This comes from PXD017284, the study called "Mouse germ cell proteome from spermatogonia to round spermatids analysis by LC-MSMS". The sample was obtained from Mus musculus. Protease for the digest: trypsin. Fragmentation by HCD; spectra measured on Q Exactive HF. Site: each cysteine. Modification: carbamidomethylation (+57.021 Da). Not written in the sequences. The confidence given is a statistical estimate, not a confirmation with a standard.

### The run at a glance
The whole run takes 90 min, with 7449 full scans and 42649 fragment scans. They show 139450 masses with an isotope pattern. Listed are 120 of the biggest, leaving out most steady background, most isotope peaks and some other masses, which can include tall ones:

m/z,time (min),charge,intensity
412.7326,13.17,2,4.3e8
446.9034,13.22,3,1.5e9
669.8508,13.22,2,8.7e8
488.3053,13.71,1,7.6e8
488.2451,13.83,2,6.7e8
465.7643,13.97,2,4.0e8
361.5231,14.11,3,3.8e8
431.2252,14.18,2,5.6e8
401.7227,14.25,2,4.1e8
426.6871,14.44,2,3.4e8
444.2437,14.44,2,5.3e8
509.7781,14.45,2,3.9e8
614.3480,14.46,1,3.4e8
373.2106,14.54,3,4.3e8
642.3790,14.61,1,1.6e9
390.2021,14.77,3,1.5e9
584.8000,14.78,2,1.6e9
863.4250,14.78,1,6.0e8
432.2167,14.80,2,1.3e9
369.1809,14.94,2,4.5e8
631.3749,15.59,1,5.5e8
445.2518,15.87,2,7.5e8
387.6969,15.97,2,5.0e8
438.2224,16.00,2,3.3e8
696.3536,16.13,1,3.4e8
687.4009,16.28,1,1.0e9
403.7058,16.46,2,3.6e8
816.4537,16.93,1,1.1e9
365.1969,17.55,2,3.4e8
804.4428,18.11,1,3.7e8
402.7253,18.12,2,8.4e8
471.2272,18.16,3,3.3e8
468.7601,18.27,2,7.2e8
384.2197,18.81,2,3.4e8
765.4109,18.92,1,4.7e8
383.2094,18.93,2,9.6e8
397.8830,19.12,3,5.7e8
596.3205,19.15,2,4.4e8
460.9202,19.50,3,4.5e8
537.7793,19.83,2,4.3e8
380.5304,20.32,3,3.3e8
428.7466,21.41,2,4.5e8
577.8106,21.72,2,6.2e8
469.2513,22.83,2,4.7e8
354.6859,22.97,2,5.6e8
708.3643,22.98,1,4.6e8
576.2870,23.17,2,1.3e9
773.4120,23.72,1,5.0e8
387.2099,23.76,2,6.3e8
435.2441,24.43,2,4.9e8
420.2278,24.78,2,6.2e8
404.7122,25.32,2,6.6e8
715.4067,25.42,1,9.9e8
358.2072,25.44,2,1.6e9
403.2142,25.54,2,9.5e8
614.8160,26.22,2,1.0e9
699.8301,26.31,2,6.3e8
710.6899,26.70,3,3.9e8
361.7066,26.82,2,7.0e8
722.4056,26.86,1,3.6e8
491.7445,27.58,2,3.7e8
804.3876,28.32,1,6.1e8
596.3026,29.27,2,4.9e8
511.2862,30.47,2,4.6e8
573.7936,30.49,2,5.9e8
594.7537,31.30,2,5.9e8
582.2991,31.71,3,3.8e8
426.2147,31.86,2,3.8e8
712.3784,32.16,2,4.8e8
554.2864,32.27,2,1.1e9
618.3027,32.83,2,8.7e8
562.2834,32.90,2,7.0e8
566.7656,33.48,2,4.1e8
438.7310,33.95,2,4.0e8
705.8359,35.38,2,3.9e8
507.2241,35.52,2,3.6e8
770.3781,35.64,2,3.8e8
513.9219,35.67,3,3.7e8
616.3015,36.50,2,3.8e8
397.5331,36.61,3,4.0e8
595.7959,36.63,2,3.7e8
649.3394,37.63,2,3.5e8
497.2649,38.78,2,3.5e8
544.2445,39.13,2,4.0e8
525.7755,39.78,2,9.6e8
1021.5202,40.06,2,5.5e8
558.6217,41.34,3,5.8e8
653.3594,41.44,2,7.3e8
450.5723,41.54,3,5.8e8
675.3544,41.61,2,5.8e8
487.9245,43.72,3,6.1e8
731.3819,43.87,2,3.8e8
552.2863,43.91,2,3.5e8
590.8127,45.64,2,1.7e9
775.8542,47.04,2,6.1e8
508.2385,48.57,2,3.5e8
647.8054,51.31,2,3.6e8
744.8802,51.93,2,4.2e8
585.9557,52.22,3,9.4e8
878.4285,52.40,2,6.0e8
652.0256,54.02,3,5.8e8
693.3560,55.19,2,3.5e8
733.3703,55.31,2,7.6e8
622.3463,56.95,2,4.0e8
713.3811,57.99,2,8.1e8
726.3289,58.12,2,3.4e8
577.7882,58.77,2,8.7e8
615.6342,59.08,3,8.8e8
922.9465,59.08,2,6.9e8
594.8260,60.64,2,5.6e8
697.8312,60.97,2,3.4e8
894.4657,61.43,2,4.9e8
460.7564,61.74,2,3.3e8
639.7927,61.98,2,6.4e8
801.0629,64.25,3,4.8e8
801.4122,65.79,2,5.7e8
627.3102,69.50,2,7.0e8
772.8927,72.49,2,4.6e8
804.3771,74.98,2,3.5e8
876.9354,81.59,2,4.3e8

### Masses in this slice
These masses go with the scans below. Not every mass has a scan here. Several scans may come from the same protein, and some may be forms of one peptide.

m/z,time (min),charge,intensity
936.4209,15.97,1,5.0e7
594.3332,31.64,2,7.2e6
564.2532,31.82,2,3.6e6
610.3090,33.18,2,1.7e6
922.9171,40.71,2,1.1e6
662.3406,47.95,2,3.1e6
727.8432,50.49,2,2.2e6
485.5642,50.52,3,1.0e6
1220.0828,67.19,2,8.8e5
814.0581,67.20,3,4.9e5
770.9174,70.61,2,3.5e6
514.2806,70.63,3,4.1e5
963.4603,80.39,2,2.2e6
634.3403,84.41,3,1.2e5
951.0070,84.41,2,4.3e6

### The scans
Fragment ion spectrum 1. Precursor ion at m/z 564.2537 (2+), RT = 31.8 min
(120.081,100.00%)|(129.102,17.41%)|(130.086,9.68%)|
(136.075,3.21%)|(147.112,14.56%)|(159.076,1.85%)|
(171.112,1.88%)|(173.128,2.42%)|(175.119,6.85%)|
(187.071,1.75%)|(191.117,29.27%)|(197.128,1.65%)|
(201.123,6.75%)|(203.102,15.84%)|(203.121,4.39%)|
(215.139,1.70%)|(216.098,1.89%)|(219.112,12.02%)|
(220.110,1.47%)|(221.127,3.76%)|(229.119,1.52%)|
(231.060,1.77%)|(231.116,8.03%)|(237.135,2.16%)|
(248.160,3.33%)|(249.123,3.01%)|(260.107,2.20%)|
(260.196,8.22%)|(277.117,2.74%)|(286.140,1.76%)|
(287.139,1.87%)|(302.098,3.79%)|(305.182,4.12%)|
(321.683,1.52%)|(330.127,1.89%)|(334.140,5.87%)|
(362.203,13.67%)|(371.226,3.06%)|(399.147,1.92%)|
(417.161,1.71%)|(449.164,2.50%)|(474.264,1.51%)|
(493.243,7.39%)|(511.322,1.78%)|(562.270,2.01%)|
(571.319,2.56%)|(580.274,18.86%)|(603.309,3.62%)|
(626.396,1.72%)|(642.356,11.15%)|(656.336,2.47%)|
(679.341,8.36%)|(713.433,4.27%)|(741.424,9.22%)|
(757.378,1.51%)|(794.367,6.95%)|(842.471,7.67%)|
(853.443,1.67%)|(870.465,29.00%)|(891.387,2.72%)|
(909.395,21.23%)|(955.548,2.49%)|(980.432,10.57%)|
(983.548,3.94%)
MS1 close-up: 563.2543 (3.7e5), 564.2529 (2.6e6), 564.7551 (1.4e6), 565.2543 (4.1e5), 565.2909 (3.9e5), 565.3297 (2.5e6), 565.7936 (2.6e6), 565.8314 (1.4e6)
Leading candidate: FADDVSMGGTK (almost certain)
Source protein: Dynein axonemal heavy chain 3 (Dnah3, Q8BW94)
Assigned peaks: 120.081 = immonium F, 129.102 = y1-H2O, 130.086 = y1-NH3, 147.112 = y1, 159.076 = internal GT, 187.071 = internal AD, 191.117 = a2, 216.098 = internal GGT, 219.112 = b2, 231.060 = internal DD, 248.160 = y2, 302.098 = internal ADD, 305.182 = y3, 330.127 = internal DDV, 334.140 = b3, 362.203 = y4, 417.161 = internal DDVS, 449.164 = b4, 493.243 = y5, 580.274 = y6, 679.341 = y7, 794.367 = y8, 891.387 = y9-H2O, 909.395 = y9, 980.432 = y10

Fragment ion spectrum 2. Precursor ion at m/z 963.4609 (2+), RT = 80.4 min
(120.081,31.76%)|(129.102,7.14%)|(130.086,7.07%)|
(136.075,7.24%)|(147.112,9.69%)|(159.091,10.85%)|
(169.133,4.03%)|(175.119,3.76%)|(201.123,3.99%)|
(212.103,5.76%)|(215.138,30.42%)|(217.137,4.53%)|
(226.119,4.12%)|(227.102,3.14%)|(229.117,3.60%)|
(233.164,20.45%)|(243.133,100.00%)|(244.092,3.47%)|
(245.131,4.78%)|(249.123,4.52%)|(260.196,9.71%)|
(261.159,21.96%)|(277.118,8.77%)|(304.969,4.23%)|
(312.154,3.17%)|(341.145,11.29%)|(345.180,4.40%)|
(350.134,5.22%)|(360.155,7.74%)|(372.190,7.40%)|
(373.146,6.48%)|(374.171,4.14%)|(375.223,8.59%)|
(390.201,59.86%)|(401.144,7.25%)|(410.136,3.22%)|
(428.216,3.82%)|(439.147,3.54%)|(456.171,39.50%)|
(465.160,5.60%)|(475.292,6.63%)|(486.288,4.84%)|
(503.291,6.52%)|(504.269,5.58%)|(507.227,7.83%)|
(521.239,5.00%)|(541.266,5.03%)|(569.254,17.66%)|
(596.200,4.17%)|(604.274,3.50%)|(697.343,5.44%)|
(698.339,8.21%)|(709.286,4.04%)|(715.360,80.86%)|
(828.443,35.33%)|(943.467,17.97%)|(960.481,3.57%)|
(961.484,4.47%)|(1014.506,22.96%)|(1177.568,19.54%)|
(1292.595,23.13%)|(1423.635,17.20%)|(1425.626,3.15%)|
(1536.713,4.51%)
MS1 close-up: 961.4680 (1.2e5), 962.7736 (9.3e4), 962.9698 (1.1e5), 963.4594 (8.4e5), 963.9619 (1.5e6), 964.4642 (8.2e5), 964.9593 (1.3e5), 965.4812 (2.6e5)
Leading candidate: LEFLMDYADLPNEDIK (almost certain)
Source protein: a variant or close relative of Dynein axonemal heavy chain 3 (Dnah3, Q8BW94)
Assigned peaks: 120.081 = immonium F, 129.102 = y1-H2O, 130.086 = y1-NH3, 136.075 = immonium Y, 147.112 = y1, 201.123 = internal DL-CO, 212.103 = internal PN, 215.138 = a2, 217.137 = internal LM-CO, 229.117 = internal DL, 233.164 = internal FL-CO, 243.133 = b2, 244.092 = internal NE, 245.131 = internal LM, 249.123 = internal EF-CO, 260.196 = y2, 261.159 = internal FL, 277.118 = internal EF, 341.145 = internal PNE, 350.134 = internal DYA, 360.155 = internal LMD, 372.190 = b3-H2O, 375.223 = y3, 390.201 = b3, 410.136 = internal MDY, 456.171 = internal PNED, 465.160 = internal DYAD, 475.292 = a4, 503.291 = b4, 504.269 = y4, 507.227 = internal FLMD, 521.239 = internal EFLM, 569.254 = internal PNEDI, 697.343 = y6-H2O, 698.339 = y6-NH3, 715.360 = y6, 828.443 = y7, 943.467 = y8, 1014.506 = y9, 1177.568 = y10, 1292.595 = y11, 1423.635 = y12, 1536.713 = y13

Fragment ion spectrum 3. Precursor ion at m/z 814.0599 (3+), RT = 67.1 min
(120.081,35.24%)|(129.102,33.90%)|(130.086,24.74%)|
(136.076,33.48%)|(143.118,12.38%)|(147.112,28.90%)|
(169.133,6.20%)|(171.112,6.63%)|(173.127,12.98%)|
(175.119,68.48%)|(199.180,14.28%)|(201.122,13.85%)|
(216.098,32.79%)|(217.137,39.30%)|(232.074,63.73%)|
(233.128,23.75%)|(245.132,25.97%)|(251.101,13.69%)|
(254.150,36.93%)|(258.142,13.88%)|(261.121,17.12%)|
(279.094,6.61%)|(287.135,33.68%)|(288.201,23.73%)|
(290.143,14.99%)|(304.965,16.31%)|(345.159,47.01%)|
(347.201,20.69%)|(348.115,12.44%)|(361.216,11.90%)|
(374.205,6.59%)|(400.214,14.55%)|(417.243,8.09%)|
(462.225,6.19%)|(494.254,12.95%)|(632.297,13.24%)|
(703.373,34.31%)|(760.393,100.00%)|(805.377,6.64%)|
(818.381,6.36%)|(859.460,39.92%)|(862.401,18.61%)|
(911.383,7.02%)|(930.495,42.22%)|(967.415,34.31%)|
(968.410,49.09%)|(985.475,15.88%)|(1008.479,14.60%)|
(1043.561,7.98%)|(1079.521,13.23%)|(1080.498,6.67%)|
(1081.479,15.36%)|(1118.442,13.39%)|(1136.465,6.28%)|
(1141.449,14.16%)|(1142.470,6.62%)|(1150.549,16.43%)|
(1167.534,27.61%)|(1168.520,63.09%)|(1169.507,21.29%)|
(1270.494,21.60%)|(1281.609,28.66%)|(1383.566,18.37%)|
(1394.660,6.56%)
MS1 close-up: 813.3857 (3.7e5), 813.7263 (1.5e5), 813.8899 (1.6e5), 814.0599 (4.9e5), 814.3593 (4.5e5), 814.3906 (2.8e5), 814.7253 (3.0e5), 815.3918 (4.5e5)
Leading candidate: SQALSSSSDEGSPYLAVGGALDATR via the M+1 peak (highly likely)
Source protein: GAS2-like protein 1 (Gas2l1, Q8JZP9)
Assigned peaks: 136.076 = immonium Y, 175.119 = y1, 216.098 = b2, 287.135 = b3, 347.201 = y3, 374.205 = internal PYL, 400.214 = b4, 462.225 = y4, 703.373 = y7, 760.393 = y8, 859.460 = y9, 930.495 = y10, 1118.442 = b12-H2O, 1136.465 = b12

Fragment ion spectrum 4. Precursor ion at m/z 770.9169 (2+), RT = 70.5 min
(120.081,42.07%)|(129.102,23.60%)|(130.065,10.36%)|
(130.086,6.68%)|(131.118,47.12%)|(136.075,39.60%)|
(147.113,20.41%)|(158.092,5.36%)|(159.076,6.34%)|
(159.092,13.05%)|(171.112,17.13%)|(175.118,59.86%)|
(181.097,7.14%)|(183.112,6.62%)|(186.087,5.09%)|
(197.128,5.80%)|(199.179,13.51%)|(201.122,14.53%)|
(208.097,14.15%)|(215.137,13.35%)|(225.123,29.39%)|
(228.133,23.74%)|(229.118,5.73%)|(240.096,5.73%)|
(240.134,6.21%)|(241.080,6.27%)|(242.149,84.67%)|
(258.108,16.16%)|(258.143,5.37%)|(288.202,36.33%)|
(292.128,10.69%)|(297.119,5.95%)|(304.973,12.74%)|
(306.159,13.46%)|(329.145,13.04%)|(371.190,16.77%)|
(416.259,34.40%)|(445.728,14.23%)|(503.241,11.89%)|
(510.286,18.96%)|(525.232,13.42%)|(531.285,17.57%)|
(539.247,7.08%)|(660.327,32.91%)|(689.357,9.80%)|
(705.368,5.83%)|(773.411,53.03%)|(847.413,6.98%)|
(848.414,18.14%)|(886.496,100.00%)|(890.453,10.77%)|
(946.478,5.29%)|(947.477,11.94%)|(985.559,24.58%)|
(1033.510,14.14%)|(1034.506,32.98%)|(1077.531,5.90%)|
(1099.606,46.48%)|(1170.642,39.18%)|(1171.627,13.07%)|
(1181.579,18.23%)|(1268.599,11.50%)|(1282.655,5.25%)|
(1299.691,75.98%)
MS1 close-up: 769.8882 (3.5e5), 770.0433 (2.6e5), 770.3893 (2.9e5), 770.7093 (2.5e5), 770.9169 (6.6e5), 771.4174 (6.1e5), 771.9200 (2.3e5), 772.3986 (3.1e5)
Leading candidate: LQEANVLLEDIQR (almost certain)
Source protein: Dynein axonemal heavy chain 3 (Dnah3, Q8BW94)
Assigned peaks: 158.092 = y1-NH3, 175.118 = y1, 186.087 = internal AN, 201.122 = internal DI-CO, 225.123 = b2-NH3, 229.118 = internal DI, 240.096 = internal QE-H2O, 242.149 = b2, 258.108 = internal QE, 329.145 = internal QEA, 371.190 = b3, 416.259 = y3, 531.285 = y4, 539.247 = b5-NH3, 660.327 = y5, 705.368 = y12-H2O 2+, 773.411 = y6, 886.496 = y7, 985.559 = y8, 1099.606 = y9, 1170.642 = y10, 1282.655 = y11-NH3, 1299.691 = y11

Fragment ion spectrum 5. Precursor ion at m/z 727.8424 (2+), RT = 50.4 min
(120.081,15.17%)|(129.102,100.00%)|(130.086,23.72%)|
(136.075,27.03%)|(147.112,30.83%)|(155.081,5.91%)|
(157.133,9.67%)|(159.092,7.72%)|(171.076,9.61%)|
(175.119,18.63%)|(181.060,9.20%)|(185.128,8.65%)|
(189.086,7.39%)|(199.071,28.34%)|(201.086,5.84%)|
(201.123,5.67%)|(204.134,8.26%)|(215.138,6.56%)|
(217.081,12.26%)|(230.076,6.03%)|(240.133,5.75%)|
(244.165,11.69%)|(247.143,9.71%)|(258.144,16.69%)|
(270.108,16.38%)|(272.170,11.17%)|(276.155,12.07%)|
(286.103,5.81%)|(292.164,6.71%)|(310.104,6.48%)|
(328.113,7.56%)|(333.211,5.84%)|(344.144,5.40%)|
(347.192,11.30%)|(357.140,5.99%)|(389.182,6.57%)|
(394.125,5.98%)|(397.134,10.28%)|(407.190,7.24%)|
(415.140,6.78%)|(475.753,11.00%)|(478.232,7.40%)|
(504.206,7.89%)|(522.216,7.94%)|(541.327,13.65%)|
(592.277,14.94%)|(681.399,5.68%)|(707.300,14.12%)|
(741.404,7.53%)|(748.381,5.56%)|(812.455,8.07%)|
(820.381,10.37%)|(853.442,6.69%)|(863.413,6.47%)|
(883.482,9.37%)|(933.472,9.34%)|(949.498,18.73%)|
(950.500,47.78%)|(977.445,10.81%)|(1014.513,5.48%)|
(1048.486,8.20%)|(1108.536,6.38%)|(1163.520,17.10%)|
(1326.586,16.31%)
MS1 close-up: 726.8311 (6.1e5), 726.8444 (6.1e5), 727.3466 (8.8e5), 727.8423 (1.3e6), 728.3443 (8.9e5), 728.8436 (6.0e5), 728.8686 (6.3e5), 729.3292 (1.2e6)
Leading candidate: KYDDLLDNMAEK (almost certain)
Source protein: Dynein axonemal heavy chain 3 (Dnah3, Q8BW94)
Assigned peaks: 129.102 = y1-H2O, 130.086 = y1-NH3, 136.075 = immonium Y, 147.112 = y1, 258.144 = y2-H2O, 276.155 = y2, 292.164 = b2, 344.144 = internal DDL, 347.192 = y3, 389.182 = b3-H2O, 394.125 = internal YDD, 407.190 = b3, 478.232 = y4, 504.206 = b4-H2O, 522.216 = b4, 592.277 = y5, 707.300 = y6, 748.381 = b6, 820.381 = y7, 863.413 = b7, 933.472 = y8, 977.445 = b8, 1048.486 = y9, 1163.520 = y10, 1326.586 = y11

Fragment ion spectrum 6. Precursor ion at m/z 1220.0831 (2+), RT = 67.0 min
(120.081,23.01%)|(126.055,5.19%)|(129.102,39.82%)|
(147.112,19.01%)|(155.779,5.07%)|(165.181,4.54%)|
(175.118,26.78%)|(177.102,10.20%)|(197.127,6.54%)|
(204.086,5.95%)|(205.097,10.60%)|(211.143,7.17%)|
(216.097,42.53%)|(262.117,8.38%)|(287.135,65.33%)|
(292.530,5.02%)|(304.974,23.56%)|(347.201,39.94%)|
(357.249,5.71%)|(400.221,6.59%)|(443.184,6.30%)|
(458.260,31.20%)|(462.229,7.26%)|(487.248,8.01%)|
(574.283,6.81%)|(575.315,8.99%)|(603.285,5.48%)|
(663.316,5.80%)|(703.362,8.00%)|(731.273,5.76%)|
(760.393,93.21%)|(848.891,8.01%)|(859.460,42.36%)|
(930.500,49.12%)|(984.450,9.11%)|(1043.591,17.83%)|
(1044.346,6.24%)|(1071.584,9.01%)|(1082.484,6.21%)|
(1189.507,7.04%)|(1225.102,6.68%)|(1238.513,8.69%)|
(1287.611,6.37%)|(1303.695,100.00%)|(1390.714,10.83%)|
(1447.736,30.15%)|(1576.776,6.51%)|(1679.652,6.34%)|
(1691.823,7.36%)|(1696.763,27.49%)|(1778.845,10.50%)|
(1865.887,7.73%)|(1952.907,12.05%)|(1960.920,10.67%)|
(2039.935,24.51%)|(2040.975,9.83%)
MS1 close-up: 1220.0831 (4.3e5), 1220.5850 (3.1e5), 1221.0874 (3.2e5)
Leading candidate: SQALSSSSDEGSPYLAVGGALDATR (almost certain)
Source protein: GAS2-like protein 1 (Gas2l1, Q8JZP9)
Assigned peaks: 175.118 = y1, 216.097 = b2, 287.135 = b3, 347.201 = y3, 400.221 = b4, 462.229 = y4, 487.248 = b5, 574.283 = b6, 575.315 = y5, 703.362 = y7, 760.393 = y8, 859.460 = y9, 930.500 = y10, 1043.591 = y11, 1303.695 = y13, 1390.714 = y14, 1447.736 = y15, 1576.776 = y16, 1691.823 = y17, 1778.845 = y18, 1865.887 = y19, 1952.907 = y20, 1960.920 = b21-NH3, 2039.935 = y21

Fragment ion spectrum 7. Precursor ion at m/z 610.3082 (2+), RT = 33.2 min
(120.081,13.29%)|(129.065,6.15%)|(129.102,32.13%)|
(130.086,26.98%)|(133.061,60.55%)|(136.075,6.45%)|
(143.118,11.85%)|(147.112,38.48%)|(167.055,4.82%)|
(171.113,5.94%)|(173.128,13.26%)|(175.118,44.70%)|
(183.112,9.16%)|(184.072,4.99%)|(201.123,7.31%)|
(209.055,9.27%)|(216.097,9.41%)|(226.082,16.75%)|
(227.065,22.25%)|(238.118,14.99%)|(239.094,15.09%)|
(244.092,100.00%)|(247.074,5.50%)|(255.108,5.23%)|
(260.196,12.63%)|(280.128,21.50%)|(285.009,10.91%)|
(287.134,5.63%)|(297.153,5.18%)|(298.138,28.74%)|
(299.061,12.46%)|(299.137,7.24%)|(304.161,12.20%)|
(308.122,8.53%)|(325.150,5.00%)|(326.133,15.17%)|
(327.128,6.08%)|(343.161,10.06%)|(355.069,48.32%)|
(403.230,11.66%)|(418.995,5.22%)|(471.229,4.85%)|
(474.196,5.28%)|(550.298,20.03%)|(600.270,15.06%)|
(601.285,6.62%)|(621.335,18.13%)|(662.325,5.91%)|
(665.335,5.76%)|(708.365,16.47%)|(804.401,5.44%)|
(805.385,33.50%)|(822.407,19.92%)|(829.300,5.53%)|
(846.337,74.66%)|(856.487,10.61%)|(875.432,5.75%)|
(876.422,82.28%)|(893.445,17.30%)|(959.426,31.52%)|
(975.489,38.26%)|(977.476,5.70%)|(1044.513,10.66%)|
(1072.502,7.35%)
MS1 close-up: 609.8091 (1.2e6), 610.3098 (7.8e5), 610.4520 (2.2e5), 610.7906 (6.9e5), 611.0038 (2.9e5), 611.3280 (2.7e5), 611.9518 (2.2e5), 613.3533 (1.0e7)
Leading candidate: RDQAEMDLIK via the M+1 peak (almost certain)
Source protein: Dynein axonemal heavy chain 3 (Dnah3, Q8BW94)
Assigned peaks: 129.102 = y1-H2O, 130.086 = y1-NH3, 147.112 = y1, 255.108 = b2-NH3, 260.196 = y2, 471.229 = b4, 600.270 = b5, 846.337 = b7, 959.426 = b8, 1044.513 = a9, 1072.502 = b9

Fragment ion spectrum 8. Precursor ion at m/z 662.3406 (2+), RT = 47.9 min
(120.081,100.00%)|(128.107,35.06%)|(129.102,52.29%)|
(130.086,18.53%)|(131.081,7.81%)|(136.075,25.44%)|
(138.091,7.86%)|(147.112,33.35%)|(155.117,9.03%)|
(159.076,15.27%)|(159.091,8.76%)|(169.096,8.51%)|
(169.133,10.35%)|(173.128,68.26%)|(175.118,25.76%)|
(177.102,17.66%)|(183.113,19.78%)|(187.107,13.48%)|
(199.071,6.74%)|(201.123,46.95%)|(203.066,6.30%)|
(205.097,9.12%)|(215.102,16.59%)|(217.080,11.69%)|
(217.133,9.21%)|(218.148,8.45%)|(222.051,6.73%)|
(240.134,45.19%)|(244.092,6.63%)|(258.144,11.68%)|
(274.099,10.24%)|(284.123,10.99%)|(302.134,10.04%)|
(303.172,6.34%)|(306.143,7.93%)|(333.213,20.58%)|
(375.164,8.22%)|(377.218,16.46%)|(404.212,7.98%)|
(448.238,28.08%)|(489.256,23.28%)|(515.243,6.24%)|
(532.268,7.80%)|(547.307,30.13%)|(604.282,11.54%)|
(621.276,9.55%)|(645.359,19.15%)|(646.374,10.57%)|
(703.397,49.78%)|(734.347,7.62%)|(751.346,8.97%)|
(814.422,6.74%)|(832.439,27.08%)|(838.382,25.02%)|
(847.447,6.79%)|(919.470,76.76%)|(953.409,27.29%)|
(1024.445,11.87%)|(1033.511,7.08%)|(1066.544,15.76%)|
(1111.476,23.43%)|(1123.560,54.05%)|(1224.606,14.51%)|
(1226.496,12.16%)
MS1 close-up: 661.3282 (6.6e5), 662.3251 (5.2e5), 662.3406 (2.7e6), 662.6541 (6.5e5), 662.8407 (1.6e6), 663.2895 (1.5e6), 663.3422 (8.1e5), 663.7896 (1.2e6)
Leading candidate: VTGFSEGVVDSVK (almost certain)
Source protein: Transmembrane and coiled-coil domains protein 1 (Tmcc1, Q69ZZ6)
Assigned peaks: 120.081 = immonium F, 129.102 = y1-H2O, 130.086 = y1-NH3, 131.081 = internal TG-CO, 147.112 = y1, 159.076 = internal TG, 169.096 = internal SV-H2O, 173.128 = a2, 177.102 = internal GF-CO, 183.113 = b2-H2O, 187.107 = internal SV, 199.071 = internal SE-H2O, 201.123 = b2, 203.066 = internal DS, 205.097 = internal GF, 215.102 = internal VD, 217.080 = internal SE, 240.134 = b3-H2O, 258.144 = b3, 284.123 = internal VDS-H2O, 302.134 = internal VDS, 306.143 = internal TGF, 333.213 = y3, 448.238 = y4, 547.307 = y5, 646.374 = y6, 703.397 = y7, 814.422 = y8-H2O, 832.439 = y8, 919.470 = y9, 1066.544 = y10, 1123.560 = y11, 1224.606 = y12

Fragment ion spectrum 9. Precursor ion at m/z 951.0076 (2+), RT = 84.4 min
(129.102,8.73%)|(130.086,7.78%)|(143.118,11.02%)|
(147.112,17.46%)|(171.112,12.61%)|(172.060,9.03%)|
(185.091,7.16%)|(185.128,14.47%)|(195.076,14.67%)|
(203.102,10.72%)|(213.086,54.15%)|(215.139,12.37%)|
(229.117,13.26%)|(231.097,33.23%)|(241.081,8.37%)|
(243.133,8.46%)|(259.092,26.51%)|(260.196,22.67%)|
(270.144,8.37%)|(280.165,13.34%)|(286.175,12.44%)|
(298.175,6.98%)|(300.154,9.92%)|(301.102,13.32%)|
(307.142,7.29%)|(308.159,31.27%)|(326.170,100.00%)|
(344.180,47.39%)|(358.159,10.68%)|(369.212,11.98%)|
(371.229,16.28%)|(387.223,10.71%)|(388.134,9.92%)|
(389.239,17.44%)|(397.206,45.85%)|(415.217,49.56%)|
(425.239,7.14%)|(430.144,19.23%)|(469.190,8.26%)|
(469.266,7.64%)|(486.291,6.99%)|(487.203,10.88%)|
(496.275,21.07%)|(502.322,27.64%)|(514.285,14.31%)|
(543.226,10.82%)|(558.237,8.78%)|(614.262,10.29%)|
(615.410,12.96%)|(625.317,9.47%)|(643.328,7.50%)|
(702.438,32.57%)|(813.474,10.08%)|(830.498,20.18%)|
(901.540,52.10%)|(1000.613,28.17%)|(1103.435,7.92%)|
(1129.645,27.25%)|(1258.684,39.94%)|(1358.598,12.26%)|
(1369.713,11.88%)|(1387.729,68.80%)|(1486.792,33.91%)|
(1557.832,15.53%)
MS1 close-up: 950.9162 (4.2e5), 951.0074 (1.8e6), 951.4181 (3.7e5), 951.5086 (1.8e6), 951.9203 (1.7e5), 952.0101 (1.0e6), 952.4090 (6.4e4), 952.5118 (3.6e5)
Leading candidate: ETLAVEEEVAQSLLELK (almost certain)
Source protein: Kinetochore protein Spc24 (Spc24, Q9D083)
Assigned peaks: 129.102 = y1-H2O, 130.086 = y1-NH3, 143.118 = internal AV-CO, 147.112 = y1, 171.112 = internal AV, 185.128 = internal LA, 203.102 = a2, 213.086 = b2-H2O, 215.139 = internal TL, 229.117 = internal VE, 231.097 = b2, 241.081 = internal EE-H2O, 243.133 = internal LE, 259.092 = internal EE, 260.196 = y2, 286.175 = internal TLA, 300.154 = internal AVE, 326.170 = b3-H2O, 344.180 = b3, 358.159 = internal VEE, 371.229 = y3-H2O, 387.223 = a4, 388.134 = internal EEE, 389.239 = y3, 397.206 = b4-H2O, 415.217 = b4, 486.291 = a5, 487.203 = internal VEEE, 496.275 = b5-H2O, 502.322 = y4, 514.285 = b5, 615.410 = y5, 625.317 = b6-H2O, 643.328 = b6, 702.438 = y6, 813.474 = y7-NH3, 830.498 = y7, 901.540 = y8, 1129.645 = y10, 1258.684 = y11, 1369.713 = y12-H2O, 1387.729 = y12, 1486.792 = y13, 1557.832 = y14

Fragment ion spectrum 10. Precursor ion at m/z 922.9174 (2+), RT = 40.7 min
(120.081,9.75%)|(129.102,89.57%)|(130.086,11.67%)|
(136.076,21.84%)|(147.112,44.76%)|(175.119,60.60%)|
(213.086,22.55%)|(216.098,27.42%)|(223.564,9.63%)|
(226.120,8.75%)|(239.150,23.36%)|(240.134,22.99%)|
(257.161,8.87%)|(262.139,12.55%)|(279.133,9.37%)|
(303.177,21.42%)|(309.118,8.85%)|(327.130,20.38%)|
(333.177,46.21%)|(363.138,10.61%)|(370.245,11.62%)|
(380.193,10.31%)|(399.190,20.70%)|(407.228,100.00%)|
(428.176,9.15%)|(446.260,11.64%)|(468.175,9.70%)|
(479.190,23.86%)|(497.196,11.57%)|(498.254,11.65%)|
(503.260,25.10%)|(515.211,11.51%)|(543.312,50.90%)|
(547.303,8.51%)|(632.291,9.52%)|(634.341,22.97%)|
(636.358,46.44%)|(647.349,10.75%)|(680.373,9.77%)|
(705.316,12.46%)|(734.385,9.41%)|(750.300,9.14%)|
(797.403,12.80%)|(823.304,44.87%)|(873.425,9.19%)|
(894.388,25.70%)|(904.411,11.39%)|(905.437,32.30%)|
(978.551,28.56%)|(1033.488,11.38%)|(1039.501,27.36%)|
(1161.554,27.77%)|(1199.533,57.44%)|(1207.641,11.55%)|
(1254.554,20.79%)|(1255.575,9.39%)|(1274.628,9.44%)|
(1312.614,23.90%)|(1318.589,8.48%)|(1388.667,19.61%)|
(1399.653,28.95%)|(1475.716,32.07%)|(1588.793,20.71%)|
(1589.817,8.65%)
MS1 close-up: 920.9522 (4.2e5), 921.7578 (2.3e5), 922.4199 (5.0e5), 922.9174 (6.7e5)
Leading candidate: ETNTSICNQYSTIADK (almost certain)
Source protein: Dynein axonemal heavy chain 3 (Dnah3, Q8BW94)
Assigned peaks: 129.102 = y1-H2O, 130.086 = y1-NH3, 136.076 = immonium Y, 147.112 = y1, 213.086 = b2-H2O, 262.139 = y2, 327.130 = b3-H2O, 333.177 = y3, 428.176 = b4-H2O, 446.260 = y4, 515.211 = b5-H2O, 547.303 = y5, 634.341 = y6, 797.403 = y7, 1039.501 = y9, 1199.533 = y10, 1312.614 = y11, 1399.653 = y12

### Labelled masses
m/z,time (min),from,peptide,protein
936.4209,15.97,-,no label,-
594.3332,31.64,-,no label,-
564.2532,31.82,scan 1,FADDVSMGGTK,Dnah3
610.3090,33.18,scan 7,RDQAEMDLIK via the M+1 peak,Dnah3
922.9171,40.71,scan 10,ETNTSICNQYSTIADK,Dnah3
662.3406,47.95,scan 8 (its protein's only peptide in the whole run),VTGFSEGVVDSVK,Tmcc1 (rests on one peptide)
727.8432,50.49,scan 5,KYDDLLDNMAEK,Dnah3
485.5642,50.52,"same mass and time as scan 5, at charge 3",KYDDLLDNMAEK,Dnah3
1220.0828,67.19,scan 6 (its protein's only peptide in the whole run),SQALSSSSDEGSPYLAVGGALDATR,Gas2l1 (rests on one peptide)
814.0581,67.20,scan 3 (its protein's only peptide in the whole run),SQALSSSSDEGSPYLAVGGALDATR via the M+1 peak,Gas2l1 (rests on one peptide)
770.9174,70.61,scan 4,LQEANVLLEDIQR,Dnah3
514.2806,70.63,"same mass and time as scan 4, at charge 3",LQEANVLLEDIQR,Dnah3
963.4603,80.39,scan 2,LEFLMDYADLPNEDIK,a variant or close relative of Dnah3
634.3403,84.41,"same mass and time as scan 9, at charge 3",ETLAVEEEVAQSLLELK,Spc24
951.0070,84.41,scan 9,ETLAVEEEVAQSLLELK,Spc24

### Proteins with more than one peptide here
- Scans 1, 2, 4, 5, 7 and 10: 6 peptides of Dynein axonemal heavy chain 3 (Dnah3, Q8BW94) or of its close relatives.